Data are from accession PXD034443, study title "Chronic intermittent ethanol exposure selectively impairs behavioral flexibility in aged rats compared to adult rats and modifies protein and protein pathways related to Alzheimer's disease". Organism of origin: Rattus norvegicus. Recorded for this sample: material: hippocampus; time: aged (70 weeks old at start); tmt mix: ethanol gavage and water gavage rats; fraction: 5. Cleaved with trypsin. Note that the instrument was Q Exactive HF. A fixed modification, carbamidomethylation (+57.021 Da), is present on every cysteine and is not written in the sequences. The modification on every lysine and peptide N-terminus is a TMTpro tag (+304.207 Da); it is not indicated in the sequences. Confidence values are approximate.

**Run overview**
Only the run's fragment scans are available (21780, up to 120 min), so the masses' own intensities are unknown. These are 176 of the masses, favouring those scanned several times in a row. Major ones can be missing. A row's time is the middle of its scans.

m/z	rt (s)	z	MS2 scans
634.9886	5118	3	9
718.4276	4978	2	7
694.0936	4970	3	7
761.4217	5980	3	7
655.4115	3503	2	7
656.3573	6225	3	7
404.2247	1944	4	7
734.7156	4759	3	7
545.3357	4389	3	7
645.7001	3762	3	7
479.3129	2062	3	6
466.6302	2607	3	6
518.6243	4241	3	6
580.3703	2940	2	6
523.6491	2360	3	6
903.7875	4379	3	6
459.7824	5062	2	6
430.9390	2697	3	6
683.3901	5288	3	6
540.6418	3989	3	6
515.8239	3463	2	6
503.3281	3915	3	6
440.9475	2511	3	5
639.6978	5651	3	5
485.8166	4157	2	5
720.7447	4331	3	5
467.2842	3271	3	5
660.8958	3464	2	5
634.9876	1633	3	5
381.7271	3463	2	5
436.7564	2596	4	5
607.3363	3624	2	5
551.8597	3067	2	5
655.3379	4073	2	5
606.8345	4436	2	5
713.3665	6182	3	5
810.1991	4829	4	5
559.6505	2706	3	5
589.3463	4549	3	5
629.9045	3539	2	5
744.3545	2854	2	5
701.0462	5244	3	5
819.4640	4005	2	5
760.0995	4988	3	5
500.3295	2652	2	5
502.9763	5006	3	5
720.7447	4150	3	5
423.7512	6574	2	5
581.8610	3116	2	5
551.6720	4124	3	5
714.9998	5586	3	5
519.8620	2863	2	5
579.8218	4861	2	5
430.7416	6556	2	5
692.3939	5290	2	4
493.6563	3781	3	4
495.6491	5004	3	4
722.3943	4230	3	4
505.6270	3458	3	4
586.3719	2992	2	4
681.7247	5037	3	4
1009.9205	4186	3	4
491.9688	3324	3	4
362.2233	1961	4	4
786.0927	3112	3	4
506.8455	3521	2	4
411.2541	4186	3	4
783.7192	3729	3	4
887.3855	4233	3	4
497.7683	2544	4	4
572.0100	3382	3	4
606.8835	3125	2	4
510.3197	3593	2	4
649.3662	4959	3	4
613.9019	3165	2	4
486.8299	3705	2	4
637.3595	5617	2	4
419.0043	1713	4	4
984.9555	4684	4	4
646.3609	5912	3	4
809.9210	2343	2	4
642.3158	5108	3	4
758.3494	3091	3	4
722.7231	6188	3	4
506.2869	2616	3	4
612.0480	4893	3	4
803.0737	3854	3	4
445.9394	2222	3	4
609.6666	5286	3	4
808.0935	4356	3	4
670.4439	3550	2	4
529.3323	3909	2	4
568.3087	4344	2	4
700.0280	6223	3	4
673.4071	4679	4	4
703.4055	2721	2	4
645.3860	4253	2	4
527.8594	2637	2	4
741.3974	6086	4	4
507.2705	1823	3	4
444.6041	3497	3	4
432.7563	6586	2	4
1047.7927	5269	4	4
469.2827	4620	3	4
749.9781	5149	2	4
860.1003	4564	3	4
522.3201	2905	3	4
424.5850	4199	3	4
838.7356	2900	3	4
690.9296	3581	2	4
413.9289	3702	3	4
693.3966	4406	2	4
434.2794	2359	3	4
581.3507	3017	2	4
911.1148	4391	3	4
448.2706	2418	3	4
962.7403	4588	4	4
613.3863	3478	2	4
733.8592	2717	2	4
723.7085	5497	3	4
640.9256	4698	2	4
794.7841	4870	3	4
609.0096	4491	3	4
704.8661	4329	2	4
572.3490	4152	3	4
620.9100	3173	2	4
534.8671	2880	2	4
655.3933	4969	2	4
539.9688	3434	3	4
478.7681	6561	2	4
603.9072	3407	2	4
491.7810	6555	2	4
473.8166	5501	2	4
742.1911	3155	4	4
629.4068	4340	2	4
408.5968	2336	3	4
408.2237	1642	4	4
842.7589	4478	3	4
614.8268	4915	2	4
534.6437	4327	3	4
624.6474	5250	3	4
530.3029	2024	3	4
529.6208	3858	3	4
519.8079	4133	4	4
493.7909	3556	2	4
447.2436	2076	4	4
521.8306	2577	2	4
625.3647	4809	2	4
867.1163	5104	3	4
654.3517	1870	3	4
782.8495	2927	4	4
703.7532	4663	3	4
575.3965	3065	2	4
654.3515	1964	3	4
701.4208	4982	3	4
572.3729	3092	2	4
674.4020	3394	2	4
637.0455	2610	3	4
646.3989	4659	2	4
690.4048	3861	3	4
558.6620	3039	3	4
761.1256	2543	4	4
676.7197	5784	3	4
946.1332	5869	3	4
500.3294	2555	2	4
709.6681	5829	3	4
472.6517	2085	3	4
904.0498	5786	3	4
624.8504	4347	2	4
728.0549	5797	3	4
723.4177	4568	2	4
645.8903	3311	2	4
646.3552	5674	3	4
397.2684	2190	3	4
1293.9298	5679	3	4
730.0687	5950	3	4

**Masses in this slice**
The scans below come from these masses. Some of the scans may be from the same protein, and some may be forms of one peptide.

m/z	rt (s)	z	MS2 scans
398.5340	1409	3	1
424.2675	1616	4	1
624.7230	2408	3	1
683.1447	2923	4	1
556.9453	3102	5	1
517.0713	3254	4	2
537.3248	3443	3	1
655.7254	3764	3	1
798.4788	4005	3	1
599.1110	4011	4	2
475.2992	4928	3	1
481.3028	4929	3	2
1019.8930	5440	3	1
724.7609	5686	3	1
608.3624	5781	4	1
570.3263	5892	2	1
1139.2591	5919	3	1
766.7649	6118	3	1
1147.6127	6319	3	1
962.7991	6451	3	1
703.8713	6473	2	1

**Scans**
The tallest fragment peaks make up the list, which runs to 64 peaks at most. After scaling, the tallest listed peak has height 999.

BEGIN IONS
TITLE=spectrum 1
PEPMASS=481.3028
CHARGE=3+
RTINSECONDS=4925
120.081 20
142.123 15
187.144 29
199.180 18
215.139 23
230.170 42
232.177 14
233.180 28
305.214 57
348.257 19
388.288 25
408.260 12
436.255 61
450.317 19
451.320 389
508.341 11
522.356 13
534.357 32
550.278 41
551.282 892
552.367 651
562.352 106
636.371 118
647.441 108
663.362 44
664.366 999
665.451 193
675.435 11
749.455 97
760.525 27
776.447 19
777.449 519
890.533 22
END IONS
First choice: MDLLLTK, very strong, 99%
Annotated peaks: 187.144 [LT-CO internal], 215.139 [LT internal], 305.214 [intact tag], 408.260 [a1], 436.255 [b1], 451.320 [y1], 534.357 [y2-H2O], 551.282 [b2], 552.367 [y2], 636.371 [a3], 647.441 [y3-H2O], 664.366 [b3], 665.451 [y3], 749.455 [a4], 760.525 [y4-H2O], 777.449 [b4], 890.533 [b5]

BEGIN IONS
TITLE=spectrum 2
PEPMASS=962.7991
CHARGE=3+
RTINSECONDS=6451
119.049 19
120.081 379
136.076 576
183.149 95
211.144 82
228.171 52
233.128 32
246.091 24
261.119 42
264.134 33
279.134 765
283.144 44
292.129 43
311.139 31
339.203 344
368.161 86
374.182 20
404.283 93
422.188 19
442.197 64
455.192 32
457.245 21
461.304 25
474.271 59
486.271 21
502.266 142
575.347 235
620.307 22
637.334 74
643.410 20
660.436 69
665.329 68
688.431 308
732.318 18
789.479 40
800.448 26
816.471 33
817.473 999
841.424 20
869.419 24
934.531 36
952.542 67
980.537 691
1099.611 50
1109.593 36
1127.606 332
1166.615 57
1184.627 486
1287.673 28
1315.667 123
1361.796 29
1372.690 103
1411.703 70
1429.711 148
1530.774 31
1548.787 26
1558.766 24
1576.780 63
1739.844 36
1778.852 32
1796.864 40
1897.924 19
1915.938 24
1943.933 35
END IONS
First choice: VGNIEYFGMGGFYGFPLQYYPY, very strong, 99%
Annotated peaks: 120.081 [Imm-F], 136.076 [Imm-Y], 183.149 [PL-CO internal], 211.144 [PL internal], 246.091 [GMG internal], 264.134 [QY-CO internal], 279.134 [y2], 283.144 [YF-CO internal], 292.129 [QY internal], 311.139 [YF internal], 339.203 [PLQ internal], 368.161 [YFG internal], 404.283 [b1], 442.197 [y3], 455.192 [QYY internal], 461.304 [b2], 486.271 [FPLQ internal], 502.266 [PLQY internal], 575.347 [b3], 660.436 [a4], 665.329 [PLQYY internal], 688.431 [b4], 789.479 [a5], 800.448 [b5-NH3], 817.473 [b5], 952.542 [a6], 980.537 [b6], 1099.611 [a7], 1109.593 [b7-H2O], 1127.606 [b7], 1166.615 [b8-H2O], 1184.627 [b8], 1287.673 [a9], 1315.667 [b9], 1372.690 [b10], 1411.703 [b11-H2O], 1429.711 [b11], 1548.787 [a12], 1558.766 [b12-H2O], 1576.780 [b12], 1739.844 [b13], 1778.852 [b14-H2O], 1796.864 [b14], 1915.938 [a15], 1943.933 [b15]

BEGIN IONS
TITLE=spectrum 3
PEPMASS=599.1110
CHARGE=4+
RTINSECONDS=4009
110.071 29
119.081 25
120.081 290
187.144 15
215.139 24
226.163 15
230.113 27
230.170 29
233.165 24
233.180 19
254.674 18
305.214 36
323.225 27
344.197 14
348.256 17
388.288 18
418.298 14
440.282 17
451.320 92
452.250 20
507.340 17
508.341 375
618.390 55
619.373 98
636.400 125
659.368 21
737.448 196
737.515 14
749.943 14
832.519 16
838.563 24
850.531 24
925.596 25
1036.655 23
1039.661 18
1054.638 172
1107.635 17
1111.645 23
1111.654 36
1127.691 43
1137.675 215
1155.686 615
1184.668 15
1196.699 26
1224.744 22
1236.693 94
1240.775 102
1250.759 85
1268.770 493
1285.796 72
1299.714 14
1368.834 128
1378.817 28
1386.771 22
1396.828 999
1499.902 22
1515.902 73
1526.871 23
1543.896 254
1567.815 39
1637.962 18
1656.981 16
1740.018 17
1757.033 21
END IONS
First choice: KTSETIQFLTQGK, very strong, 99%
Annotated peaks: 120.081 [Imm-F], 187.144 [TI-CO internal], 215.139 [TI internal], 226.163 [y1^2], 230.113 [TQ internal], 254.674 [y2^2], 305.214 [intact tag], 451.320 [y1], 508.341 [y2], 618.390 [y3-H2O], 619.373 [y3-NH3], 636.400 [y3], 737.448 [y4], 737.515 [b1], 832.519 [y5-H2O], 838.563 [b2], 850.531 [y5], 925.596 [b3], 1054.638 [b4], 1127.691 [a5], 1137.675 [b5-H2O], 1155.686 [b5], 1240.775 [a6], 1250.759 [b6-H2O], 1268.770 [b6], 1368.834 [a7], 1378.817 [b7-H2O], 1396.828 [b7], 1515.902 [a8], 1526.871 [b8-NH3], 1543.896 [b8], 1656.981 [b9], 1740.018 [b10-H2O]

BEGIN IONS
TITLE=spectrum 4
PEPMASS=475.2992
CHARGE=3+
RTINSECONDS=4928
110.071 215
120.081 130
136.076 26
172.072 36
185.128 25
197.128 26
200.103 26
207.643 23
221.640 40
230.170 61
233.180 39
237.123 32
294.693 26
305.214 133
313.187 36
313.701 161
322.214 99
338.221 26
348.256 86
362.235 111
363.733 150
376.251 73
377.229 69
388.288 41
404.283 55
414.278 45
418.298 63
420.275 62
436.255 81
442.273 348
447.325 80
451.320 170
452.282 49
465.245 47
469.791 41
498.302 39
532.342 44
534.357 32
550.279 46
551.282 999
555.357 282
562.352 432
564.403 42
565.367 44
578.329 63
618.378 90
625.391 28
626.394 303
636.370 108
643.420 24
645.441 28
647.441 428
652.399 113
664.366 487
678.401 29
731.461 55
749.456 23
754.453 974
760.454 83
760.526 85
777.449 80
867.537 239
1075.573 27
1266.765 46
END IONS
Compared with scan 1, this peptide measures about 18.01 Da lighter. The peaks in common include scan 1's b1, b2, b3, b4 and y1. Moved by the same mass: scan 1's y2 to 534.357, y3 to 647.441.
First choice: MDLLLT[Dehydrated]K, strong, 85%
Annotated peaks: 305.214 [intact tag], 436.255 [b1], 451.320 [y1], 534.357 [y2], 551.282 [b2], 636.370 [a3], 647.441 [y3], 664.366 [b3], 749.456 [a4], 760.526 [y4], 777.449 [b4]

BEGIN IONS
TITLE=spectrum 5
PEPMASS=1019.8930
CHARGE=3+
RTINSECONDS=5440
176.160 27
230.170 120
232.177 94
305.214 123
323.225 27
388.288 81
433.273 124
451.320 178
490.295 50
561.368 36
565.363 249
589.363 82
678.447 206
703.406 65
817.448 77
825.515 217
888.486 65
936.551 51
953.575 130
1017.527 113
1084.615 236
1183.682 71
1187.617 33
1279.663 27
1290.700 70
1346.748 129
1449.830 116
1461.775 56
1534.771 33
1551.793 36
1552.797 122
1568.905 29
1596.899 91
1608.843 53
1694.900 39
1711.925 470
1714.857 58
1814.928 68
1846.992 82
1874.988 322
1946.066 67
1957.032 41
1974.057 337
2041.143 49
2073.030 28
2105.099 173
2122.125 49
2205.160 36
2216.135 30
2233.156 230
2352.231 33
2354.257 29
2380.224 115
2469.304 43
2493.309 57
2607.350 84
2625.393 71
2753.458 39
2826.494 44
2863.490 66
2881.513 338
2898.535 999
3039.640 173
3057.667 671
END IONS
First choice: QGVNNAEKFDYVMQFLNK, very strong, 99%
Annotated peaks: 305.214 [intact tag], 433.273 [b1], 451.320 [y1], 490.295 [b2], 561.368 [a3], 565.363 [y2], 589.363 [b3], 678.447 [y3], 703.406 [b4], 817.448 [b5], 825.515 [y4], 888.486 [b6], 936.551 [y5-NH3], 953.575 [y5], 1017.527 [b7], 1084.615 [y6], 1183.682 [y7], 1346.748 [y8], 1449.830 [b8], 1461.775 [y9], 1568.905 [a9], 1596.899 [b9], 1608.843 [y10], 1694.900 [b10-NH3], 1711.925 [b10], 1846.992 [a11], 1874.988 [b11], 1946.066 [a12], 1957.032 [b12-NH3], 1974.057 [b12], 2041.143 [y11], 2105.099 [b13], 2205.160 [a14], 2216.135 [b14-NH3], 2233.156 [b14], 2352.231 [a15], 2380.224 [b15], 2469.304 [y15], 2493.309 [b16], 2607.350 [b17], 2625.393 [y17], 3057.667 [prec]

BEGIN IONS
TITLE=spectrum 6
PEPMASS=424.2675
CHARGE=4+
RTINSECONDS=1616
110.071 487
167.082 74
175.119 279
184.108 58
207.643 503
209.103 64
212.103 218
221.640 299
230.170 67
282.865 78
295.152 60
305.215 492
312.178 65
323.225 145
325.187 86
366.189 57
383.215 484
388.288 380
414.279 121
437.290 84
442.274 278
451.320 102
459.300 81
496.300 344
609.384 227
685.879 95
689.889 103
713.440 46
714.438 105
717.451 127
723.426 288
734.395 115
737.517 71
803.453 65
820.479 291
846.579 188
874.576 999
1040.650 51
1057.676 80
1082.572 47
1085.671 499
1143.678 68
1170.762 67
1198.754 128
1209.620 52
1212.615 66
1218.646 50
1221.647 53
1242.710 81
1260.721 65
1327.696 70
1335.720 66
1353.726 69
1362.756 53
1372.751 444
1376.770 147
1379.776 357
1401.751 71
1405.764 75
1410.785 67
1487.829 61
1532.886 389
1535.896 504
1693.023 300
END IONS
First choice: HKPNLIAHR, very strong, 99%
Annotated peaks: 110.071 [Imm-H], 175.119 [y1], 184.108 [PN-CO internal], 209.103 [AH internal], 212.103 [PN internal], 221.640 [b1^2], 295.152 [y2-NH3], 305.215 [intact tag], 312.178 [y2], 325.187 [PNL internal], 366.189 [y3-NH3], 383.215 [y3], 414.279 [a1], 442.274 [b1], 496.300 [y4], 609.384 [y5], 723.426 [y6], 803.453 [y7-NH3], 820.479 [y7], 846.579 [a2], 874.576 [b2], 1057.676 [a4], 1085.671 [b4], 1170.762 [a5], 1198.754 [b5]

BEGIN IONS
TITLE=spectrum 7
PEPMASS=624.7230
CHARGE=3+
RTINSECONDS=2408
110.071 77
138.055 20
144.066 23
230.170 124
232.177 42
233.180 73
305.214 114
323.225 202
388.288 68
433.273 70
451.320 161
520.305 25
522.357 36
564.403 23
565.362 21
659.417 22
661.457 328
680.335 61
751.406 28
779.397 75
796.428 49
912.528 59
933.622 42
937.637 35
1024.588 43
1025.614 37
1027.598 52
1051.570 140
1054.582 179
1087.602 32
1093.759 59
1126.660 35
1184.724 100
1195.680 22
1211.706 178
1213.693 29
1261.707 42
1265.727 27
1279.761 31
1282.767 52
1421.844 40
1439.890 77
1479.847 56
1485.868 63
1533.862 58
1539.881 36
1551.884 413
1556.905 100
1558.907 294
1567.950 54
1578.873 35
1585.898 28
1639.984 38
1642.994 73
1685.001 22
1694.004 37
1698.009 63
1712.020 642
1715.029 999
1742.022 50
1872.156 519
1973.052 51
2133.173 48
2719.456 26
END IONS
First choice: QSCVKPLK, very strong, 99%
Annotated peaks: 305.214 [intact tag], 433.273 [b1], 451.320 [y1], 520.305 [b2], 564.403 [y2], 661.457 [y3], 680.335 [b3], 751.406 [a4], 779.397 [b4], 1093.759 [y4], 1211.706 [b5], 1421.844 [b7], 1439.890 [y7], 1872.156 [prec]

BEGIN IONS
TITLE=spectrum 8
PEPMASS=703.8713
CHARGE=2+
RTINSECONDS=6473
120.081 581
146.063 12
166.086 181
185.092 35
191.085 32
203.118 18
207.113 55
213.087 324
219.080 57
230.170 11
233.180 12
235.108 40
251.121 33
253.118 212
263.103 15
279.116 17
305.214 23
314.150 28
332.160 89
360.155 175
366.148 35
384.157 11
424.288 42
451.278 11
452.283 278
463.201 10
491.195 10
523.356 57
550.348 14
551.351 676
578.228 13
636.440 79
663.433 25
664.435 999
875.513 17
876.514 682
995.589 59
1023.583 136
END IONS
First choice: FVIPDFMSF, very strong, 99%
Annotated peaks: 120.081 [Imm-F], 166.086 [y1], 185.092 [PD-CO internal], 191.085 [MS-CO internal], 213.087 [PD internal], 219.080 [MS internal], 235.108 [y2-H2O], 251.121 [FM-CO internal], 253.118 [y2], 263.103 [DF internal], 279.116 [FM internal], 305.214 [intact tag], 360.155 [PDF internal], 366.148 [y3-H2O], 384.157 [y3], 424.288 [a1], 452.283 [b1], 491.195 [PDFM internal], 523.356 [a2], 551.351 [b2], 578.228 [PDFMS internal], 636.440 [a3], 664.435 [b3], 876.514 [b5], 995.589 [a6], 1023.583 [b6]

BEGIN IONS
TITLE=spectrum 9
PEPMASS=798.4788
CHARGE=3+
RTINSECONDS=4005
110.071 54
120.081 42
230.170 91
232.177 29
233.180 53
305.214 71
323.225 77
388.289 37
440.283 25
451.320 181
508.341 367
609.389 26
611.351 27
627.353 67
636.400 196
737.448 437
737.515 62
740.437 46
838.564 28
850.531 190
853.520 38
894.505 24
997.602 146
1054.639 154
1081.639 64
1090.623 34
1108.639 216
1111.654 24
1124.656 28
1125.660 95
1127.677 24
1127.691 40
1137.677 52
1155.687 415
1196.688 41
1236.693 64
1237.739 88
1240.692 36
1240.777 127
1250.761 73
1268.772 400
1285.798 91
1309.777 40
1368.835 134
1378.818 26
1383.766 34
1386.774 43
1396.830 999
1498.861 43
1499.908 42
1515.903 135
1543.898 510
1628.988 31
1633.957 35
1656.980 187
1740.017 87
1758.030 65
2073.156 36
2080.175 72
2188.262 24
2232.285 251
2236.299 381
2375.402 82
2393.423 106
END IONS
The same neutral mass as scan 3, in a different charge state and at about the same time. Recurring here: scan 3's b7, b8, b9, y1, y2, y3, y4 and y5.
First choice: KTSETIQFLTQGK, very strong, 99%
Annotated peaks: 120.081 [Imm-F], 305.214 [intact tag], 451.320 [y1], 508.341 [y2], 636.400 [y3], 737.448 [y4], 737.515 [b1], 838.564 [b2], 850.531 [y5], 997.602 [y6], 1054.639 [b4], 1108.639 [y7-NH3], 1125.660 [y7], 1127.691 [a5], 1137.677 [b5-H2O], 1155.687 [b5], 1240.777 [a6], 1250.761 [b6-H2O], 1268.772 [b6], 1368.835 [a7], 1378.818 [b7-H2O], 1396.830 [b7], 1515.903 [a8], 1543.898 [b8], 1628.988 [a9], 1656.980 [b9], 1740.017 [b10-H2O], 1758.030 [b10], 2393.423 [prec]

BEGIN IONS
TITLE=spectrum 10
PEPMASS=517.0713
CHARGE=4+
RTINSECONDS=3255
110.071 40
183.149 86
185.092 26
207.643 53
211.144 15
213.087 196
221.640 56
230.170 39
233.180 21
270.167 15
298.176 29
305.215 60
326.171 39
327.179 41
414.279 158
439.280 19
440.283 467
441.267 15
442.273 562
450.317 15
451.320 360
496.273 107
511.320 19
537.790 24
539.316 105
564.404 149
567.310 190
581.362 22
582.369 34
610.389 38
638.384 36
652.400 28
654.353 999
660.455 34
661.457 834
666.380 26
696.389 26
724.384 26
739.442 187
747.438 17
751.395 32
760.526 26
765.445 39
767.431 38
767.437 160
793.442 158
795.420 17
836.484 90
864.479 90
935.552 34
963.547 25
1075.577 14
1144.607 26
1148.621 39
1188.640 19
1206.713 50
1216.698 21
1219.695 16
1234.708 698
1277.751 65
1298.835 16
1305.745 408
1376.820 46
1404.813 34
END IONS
First choice: unknown

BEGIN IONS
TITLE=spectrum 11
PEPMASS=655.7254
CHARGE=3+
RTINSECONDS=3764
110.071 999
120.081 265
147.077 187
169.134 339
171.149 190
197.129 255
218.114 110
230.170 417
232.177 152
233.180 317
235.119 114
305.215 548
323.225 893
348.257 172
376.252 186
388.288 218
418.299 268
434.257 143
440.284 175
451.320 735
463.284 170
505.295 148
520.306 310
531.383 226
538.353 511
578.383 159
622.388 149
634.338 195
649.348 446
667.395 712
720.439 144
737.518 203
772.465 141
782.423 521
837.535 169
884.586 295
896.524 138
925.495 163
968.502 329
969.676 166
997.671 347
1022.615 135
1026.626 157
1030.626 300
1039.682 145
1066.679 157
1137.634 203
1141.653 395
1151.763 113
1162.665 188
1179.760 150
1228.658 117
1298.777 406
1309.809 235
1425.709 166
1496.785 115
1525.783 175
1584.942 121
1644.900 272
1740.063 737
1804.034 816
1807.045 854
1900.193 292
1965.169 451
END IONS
First choice: KFIWN[Deamidated]SEK, very strong, 98%
Annotated peaks: 120.081 [Imm-F], 305.215 [intact tag], 451.320 [y1], 667.395 [y3], 737.518 [b1], 782.423 [y4], 884.586 [b2], 968.502 [y5], 969.676 [a3], 997.671 [b3], 1228.658 [y7], 1298.777 [b5], 1965.169 [prec]

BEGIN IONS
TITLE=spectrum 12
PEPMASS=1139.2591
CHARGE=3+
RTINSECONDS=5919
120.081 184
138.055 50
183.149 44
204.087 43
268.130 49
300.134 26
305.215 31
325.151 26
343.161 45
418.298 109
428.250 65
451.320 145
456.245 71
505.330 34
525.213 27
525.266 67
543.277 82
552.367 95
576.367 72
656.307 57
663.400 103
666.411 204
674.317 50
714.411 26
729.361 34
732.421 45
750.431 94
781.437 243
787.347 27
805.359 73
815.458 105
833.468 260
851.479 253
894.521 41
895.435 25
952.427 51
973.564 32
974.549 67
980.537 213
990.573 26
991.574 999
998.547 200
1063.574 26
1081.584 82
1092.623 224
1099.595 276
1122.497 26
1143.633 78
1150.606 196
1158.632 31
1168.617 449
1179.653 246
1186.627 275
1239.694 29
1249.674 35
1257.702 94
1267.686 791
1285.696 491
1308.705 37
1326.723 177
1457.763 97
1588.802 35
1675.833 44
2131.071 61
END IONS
First choice: ISASSTFTSVPSTGLSMMFSTPIDNTK, very strong, 99%
Annotated peaks: 120.081 [Imm-F], 305.215 [intact tag], 343.161 [IDN internal], 418.298 [b1], 451.320 [y1], 456.245 [PSTGL internal], 505.330 [b2], 543.277 [PSTGLS internal], 552.367 [y2], 576.367 [b3], 663.400 [b4], 666.411 [y3], 732.421 [b5-H2O], 750.431 [b5], 781.437 [y4], 833.468 [b6-H2O], 851.479 [b6], 894.521 [y5], 973.564 [y6-H2O], 974.549 [y6-NH3], 980.537 [b7-H2O], 991.574 [y6], 998.547 [b7], 1081.584 [b8-H2O], 1092.623 [y7], 1099.595 [b8], 1158.632 [a9], 1168.617 [b9-H2O], 1179.653 [y8], 1186.627 [b9], 1257.702 [a10], 1267.686 [b10-H2O], 1285.696 [b10], 1308.705 [y9-H2O], 1326.723 [y9], 1457.763 [y10], 1588.802 [y11], 1675.833 [y12], 2131.071 [y17]

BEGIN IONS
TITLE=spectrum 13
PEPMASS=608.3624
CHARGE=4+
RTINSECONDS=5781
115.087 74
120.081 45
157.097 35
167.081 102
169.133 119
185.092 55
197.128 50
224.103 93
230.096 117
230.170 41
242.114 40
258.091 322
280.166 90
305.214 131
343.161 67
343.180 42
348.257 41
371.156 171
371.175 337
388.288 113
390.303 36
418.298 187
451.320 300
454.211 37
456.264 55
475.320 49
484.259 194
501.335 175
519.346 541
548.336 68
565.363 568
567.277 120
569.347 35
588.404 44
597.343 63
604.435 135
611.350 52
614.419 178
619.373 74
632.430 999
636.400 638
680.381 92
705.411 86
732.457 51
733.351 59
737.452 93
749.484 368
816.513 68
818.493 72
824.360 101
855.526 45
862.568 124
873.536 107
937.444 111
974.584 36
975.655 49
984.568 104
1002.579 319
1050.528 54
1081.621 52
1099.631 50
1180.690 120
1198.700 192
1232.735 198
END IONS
First choice: LTLPSGEPVPCLLLANK, very strong, 99%
Annotated peaks: 157.097 [PS-CO internal], 167.081 [PS-H2O internal], 169.133 [PV-CO internal], 185.092 [PS internal], 197.128 [PV internal], 224.103 [PSG-H2O internal], 230.096 [PC-CO internal], 242.114 [PSG internal], 258.091 [PC internal], 305.214 [intact tag], 371.156 [PSGE internal], 371.175 [PCL internal], 390.303 [a1], 418.298 [b1], 451.320 [y1], 454.211 [PVPC internal], 484.259 [PCLL internal], 501.335 [b2-H2O], 519.346 [b2], 548.336 [y2-NH3], 565.363 [y2], 567.277 [PSGEPV internal], 597.343 [PCLLL internal], 604.435 [a3], 614.419 [b3-H2O], 619.373 [y3-NH3], 632.430 [b3], 636.400 [y3], 680.381 [PVPCLL internal], 732.457 [y4-NH3], 749.484 [y4], 816.513 [b5], 855.526 [b6-H2O], 862.568 [y5], 873.536 [b6], 974.584 [a7], 975.655 [y6], 984.568 [b7-H2O], 1002.579 [b7], 1081.621 [b8-H2O], 1099.631 [b8], 1180.690 [b9-H2O], 1198.700 [b9], 1232.735 [y8]

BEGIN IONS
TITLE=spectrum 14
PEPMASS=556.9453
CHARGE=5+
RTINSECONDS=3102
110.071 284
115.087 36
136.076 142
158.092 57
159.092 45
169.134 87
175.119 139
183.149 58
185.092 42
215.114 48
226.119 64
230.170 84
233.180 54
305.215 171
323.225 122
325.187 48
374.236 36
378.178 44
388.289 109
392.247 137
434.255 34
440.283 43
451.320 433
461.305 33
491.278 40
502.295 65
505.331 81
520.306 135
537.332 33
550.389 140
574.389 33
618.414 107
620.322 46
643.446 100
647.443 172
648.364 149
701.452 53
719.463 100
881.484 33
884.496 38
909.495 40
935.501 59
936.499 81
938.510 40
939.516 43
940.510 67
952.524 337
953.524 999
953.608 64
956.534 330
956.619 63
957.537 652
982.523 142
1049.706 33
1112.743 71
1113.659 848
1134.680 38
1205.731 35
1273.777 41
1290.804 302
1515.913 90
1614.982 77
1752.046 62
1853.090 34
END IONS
First choice: SQQPLKPQVHTPIAPVK, very strong, 99%
Annotated peaks: 110.071 [Imm-H], 305.215 [intact tag], 325.187 [PQV internal], 392.247 [b1], 451.320 [y1], 502.295 [b2-H2O], 520.306 [b2], 550.389 [y2], 643.446 [PLK internal], 647.443 [y3], 648.364 [b3], 701.452 [y4-NH3], 1273.777 [b6-NH3], 1290.804 [b6], 1515.913 [b8], 1614.982 [b9], 1752.046 [b10], 1853.090 [b11]

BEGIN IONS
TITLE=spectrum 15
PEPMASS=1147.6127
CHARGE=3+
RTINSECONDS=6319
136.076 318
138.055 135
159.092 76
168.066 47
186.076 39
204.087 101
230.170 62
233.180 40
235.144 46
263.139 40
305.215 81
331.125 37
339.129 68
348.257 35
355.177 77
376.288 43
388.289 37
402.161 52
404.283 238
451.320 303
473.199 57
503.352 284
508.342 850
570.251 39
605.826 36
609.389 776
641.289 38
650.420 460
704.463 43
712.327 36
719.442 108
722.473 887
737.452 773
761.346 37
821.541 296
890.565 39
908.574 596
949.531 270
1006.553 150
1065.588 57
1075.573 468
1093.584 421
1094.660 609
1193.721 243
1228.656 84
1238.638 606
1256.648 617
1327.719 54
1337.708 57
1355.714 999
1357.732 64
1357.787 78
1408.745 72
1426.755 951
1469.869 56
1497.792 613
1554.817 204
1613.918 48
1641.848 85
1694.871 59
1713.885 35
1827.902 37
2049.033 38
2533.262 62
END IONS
First choice: VVFSPDGSYVAAGSADGSLYVWSVLTGK, very strong, 99%
Annotated peaks: 136.076 [Imm-Y], 159.092 [Imm-W], 235.144 [YV-CO internal], 263.139 [YV internal], 305.215 [intact tag], 331.125 [GSAD internal], 376.288 [a1], 404.283 [b1], 451.320 [y1], 503.352 [b2], 508.342 [y2], 609.389 [y3], 650.420 [b3], 704.463 [y4-H2O], 719.442 [b4-H2O], 722.473 [y4], 737.452 [b4], 821.541 [y5], 890.565 [y6-H2O], 908.574 [y6], 949.531 [b6], 1006.553 [b7], 1065.588 [a8], 1075.573 [b8-H2O], 1093.584 [b8], 1094.660 [y7], 1193.721 [y8], 1228.656 [a9], 1238.638 [b9-H2O], 1256.648 [b9], 1327.719 [a10], 1337.708 [b10-H2O], 1355.714 [b10], 1408.745 [b11-H2O], 1426.755 [b11], 1469.869 [y10], 1497.792 [b12], 1554.817 [b13], 1613.918 [y12], 1641.848 [b14], 1694.871 [b15-H2O], 1827.902 [b16], 2533.262 [b22]

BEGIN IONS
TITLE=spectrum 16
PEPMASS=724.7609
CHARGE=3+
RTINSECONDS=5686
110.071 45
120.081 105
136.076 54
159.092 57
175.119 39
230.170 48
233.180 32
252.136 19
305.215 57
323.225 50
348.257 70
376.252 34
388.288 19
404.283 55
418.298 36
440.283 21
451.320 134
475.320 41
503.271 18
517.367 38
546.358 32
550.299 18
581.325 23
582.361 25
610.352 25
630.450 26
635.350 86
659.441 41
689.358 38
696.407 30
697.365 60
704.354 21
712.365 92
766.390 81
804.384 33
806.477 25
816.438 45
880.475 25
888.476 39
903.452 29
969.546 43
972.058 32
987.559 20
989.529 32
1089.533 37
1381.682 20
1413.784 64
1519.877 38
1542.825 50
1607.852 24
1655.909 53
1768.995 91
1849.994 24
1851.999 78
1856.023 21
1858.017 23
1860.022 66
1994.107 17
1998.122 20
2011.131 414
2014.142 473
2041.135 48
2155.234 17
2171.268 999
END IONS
First choice: VIIEGGGALAALQAMK plus a sodium ion in place of a proton (+21.982 Da), site not determined, weak, 40%
Annotated peaks: 305.215 [intact tag], 404.283 [b1], 451.320 [y1], 517.367 [b2], 582.361 [y2], 630.450 [b3], 696.407 [y12^2], 1519.877 [b13], 1542.825 [y13], 1655.909 [y14], 1768.995 [y15]

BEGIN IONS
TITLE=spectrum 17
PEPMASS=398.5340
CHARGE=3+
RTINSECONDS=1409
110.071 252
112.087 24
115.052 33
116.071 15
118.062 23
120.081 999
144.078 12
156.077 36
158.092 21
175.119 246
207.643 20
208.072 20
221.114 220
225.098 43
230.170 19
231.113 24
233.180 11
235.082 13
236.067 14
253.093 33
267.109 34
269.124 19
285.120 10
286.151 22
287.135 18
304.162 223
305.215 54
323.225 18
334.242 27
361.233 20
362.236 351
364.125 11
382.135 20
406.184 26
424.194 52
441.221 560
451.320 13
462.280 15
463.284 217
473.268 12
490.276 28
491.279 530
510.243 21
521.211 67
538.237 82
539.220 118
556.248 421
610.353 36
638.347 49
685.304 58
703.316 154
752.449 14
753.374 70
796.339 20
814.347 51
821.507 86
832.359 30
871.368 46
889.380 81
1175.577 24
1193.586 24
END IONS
First choice: GEFN[Deamidated]HER, very strong, 99%
Annotated peaks: 110.071 [Imm-H], 112.087 [Imm-R-NH3], 120.081 [Imm-F], 158.092 [y1-NH3], 175.119 [y1], 221.114 [y3^2], 225.098 [N[Deamidated]H-CO internal], 253.093 [N[Deamidated]H internal], 267.109 [HE internal], 286.151 [y2-H2O], 287.135 [y2-NH3], 304.162 [y2], 305.215 [intact tag], 334.242 [a1], 362.236 [b1], 364.125 [N[Deamidated]HE-H2O internal], 382.135 [N[Deamidated]HE internal], 424.194 [y3-NH3], 441.221 [y3], 463.284 [a2], 473.268 [b2-H2O], 491.279 [b2], 510.243 [b6^2], 538.237 [y4-H2O], 539.220 [y4-NH3], 556.248 [y4], 610.353 [a3], 638.347 [b3], 685.304 [y5-H2O], 703.316 [y5], 753.374 [b4], 814.347 [y6-H2O], 832.359 [y6], 1193.586 [prec]

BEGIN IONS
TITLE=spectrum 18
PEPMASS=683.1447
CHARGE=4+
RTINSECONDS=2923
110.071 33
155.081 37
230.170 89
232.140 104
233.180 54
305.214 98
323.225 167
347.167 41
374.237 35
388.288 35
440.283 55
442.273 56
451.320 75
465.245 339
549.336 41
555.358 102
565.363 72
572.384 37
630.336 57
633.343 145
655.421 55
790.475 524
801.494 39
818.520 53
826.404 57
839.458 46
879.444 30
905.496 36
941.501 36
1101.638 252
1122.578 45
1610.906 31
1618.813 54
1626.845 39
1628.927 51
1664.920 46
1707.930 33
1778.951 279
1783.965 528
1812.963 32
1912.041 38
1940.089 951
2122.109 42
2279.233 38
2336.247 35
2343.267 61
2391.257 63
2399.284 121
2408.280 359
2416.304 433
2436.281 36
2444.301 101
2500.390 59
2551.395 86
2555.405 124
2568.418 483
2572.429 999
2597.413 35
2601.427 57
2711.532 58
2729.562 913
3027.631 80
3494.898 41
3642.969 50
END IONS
First choice: PFIRPADQYKDPQNK, very strong, 99%
Annotated peaks: 305.214 [intact tag], 451.320 [y1], 549.336 [b2], 565.363 [y2], 790.475 [y4], 801.494 [b4-NH3], 818.520 [b4], 839.458 [DQYK internal], 905.496 [y5], 1101.638 [b7], 1610.906 [y8-H2O], 1628.927 [y8], 1912.041 [y11], 1940.089 [b11], 2279.233 [b14], 2729.562 [prec]

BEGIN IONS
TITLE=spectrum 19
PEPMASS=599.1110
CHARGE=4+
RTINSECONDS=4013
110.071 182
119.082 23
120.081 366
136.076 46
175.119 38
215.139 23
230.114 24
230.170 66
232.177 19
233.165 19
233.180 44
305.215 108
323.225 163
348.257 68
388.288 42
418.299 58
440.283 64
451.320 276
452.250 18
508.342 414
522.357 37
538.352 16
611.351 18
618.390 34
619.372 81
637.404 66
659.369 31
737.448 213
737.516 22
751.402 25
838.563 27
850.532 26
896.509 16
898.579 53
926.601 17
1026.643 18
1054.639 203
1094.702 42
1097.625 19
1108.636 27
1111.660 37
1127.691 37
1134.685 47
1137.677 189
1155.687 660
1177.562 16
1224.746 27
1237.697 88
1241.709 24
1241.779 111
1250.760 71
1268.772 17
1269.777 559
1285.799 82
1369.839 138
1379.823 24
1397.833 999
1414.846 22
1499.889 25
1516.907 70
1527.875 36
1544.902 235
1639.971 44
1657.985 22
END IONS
The same precursor as scan 3 and at about the same time. Recurring here: scan 3's b2, b4, b5, b6, y1, y2, y4 and y5.
First choice: KTSETIQFLTQGK, very strong, 99%
Annotated peaks: 120.081 [Imm-F], 215.139 [TI internal], 230.114 [TQ internal], 305.215 [intact tag], 451.320 [y1], 508.342 [y2], 618.390 [y3-H2O], 619.372 [y3-NH3], 737.448 [y4], 737.516 [b1], 838.563 [b2], 850.532 [y5], 1026.643 [a4], 1054.639 [b4], 1108.636 [y7-NH3], 1127.691 [a5], 1137.677 [b5-H2O], 1155.687 [b5], 1250.760 [b6-H2O], 1268.772 [b6]

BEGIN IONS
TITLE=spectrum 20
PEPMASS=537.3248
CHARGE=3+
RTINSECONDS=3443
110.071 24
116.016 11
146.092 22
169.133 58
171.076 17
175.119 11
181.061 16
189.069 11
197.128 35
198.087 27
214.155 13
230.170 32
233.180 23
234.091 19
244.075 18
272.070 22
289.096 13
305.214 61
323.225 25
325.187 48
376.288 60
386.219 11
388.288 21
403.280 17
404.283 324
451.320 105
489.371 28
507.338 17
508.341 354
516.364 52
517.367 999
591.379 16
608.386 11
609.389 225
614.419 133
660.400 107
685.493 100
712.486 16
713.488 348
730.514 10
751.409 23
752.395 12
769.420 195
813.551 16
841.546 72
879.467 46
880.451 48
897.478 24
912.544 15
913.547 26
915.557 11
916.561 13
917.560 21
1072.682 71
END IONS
First choice: VLPVQCTGK, very strong, 99%
Annotated peaks: 169.133 [PV-CO internal], 197.128 [PV internal], 289.096 [QC internal], 305.214 [intact tag], 325.187 [PVQ internal], 376.288 [a1], 404.283 [b1], 451.320 [y1], 489.371 [a2], 508.341 [y2], 517.367 [b2], 591.379 [y3-H2O], 609.389 [y3], 614.419 [b3], 685.493 [a4], 713.488 [b4], 751.409 [y4-H2O], 752.395 [y4-NH3], 769.420 [y4], 813.551 [a5], 841.546 [b5], 879.467 [y5-H2O], 880.451 [y5-NH3], 897.478 [y5]

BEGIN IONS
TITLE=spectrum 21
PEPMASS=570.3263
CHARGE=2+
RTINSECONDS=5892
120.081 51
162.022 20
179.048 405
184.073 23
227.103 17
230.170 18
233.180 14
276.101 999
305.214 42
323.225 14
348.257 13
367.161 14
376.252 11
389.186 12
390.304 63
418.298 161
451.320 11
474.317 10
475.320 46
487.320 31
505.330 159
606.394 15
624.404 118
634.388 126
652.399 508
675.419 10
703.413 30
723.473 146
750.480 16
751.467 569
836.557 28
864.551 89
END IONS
First choice: ISFVIPC, very strong, 99%
Annotated peaks: 120.081 [Imm-F], 179.048 [y1], 276.101 [y2], 305.214 [intact tag], 389.186 [y3], 390.304 [a1], 418.298 [b1], 487.320 [b2-H2O], 505.330 [b2], 624.404 [a3], 634.388 [b3-H2O], 652.399 [b3], 723.473 [a4], 751.467 [b4], 836.557 [a5], 864.551 [b5]

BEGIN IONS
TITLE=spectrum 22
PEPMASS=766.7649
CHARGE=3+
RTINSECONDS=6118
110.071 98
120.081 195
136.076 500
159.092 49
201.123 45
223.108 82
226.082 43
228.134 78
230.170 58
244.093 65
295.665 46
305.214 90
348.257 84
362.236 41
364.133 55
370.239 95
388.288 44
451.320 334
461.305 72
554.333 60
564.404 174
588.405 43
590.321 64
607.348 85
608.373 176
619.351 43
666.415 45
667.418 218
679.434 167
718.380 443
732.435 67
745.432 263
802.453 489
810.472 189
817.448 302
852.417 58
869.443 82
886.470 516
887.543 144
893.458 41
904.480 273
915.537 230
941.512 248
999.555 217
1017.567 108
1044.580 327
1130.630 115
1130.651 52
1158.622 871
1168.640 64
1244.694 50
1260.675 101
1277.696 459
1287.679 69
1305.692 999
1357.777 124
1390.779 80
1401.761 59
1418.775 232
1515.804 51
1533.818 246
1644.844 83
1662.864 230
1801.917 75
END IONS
First choice: GGGNQVSLLNIMMDLK, very strong, 99%
Annotated peaks: 305.214 [intact tag], 362.236 [b1], 451.320 [y1], 564.404 [y2], 590.321 [b4], 679.434 [y3], 718.380 [b5], 810.472 [y4], 817.448 [b6], 886.470 [b7-H2O], 904.480 [b7], 941.512 [y5], 999.555 [b8-H2O], 1017.567 [b8], 1130.651 [b9], 1168.640 [y7], 1244.694 [b10], 1357.777 [b11]

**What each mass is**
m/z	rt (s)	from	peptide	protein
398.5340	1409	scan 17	GEFN[Deamidated]HER	Atp1b1
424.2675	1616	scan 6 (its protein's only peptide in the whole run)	HKPNLIAHR	Repin1 (rests on one peptide)
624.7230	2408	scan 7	QSCVKPLK	Gls
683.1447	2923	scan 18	PFIRPADQYKDPQNK	Myo6
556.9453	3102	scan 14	SQQPLKPQVHTPIAPVK	Scyl2
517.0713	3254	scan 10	unlabelled	-
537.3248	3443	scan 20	VLPVQCTGK	Atp1b1
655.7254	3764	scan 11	KFIWN[Deamidated]SEK	Atp1b1
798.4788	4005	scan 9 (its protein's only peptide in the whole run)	KTSETIQFLTQGK	EEF1A lysine methyltransferase 1 (A6KHC3) (rests on one peptide)
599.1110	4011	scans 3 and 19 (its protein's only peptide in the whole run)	KTSETIQFLTQGK	EEF1A lysine methyltransferase 1 (A6KHC3) (rests on one peptide)
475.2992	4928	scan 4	MDLLLT[Dehydrated]K	Scyl2
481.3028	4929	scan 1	MDLLLTK	Scyl2
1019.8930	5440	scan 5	QGVNNAEKFDYVMQFLNK	Gls
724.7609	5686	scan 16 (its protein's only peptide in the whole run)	VIIEGGGALAALQAMK plus a sodium ion in place of a proton (+21.982 Da), site not determined (only a guess)	Armc6, if the peptide is right (rests on one peptide)
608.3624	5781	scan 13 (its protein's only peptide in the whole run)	LTLPSGEPVPCLLLANK	Rab29 (rests on one peptide)
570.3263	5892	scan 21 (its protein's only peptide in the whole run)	ISFVIPC	Scrg1 (rests on one peptide)
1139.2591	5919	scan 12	ISASSTFTSVPSTGLSMMFSTPIDNTK	Scyl2
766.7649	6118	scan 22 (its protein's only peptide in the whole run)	GGGNQVSLLNIMMDLK	Chd5 (rests on one peptide)
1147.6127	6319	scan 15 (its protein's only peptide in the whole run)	VVFSPDGSYVAAGSADGSLYVWSVLTGK	Atg16l1 (rests on one peptide)
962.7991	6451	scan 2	VGNIEYFGMGGFYGFPLQYYPY	Atp1b1
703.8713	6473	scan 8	FVIPDFMSF	Gls

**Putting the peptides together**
- Scans 1, 4, 12 and 14: 3 peptides of SCY1-like protein 2 (Scyl2, A0A0G2JVC2). These scans cover residues 437-443, 702-718 and 744-770 of its 934 residues.
- Scans 2, 11, 17 and 20: 4 peptides of Sodium/potassium-transporting ATPase subunit beta-1 (Atp1b1, P07340). These scans cover residues 14-21, 137-143, 209-217 and 225-246 of its 304 residues.
- Scans 5, 7 and 8: 3 peptides of Glutaminase kidney isoform, mitochondrial (Gls, P13264). These scans cover residues 224-232, 290-297 and 352-369 of its 674 residues.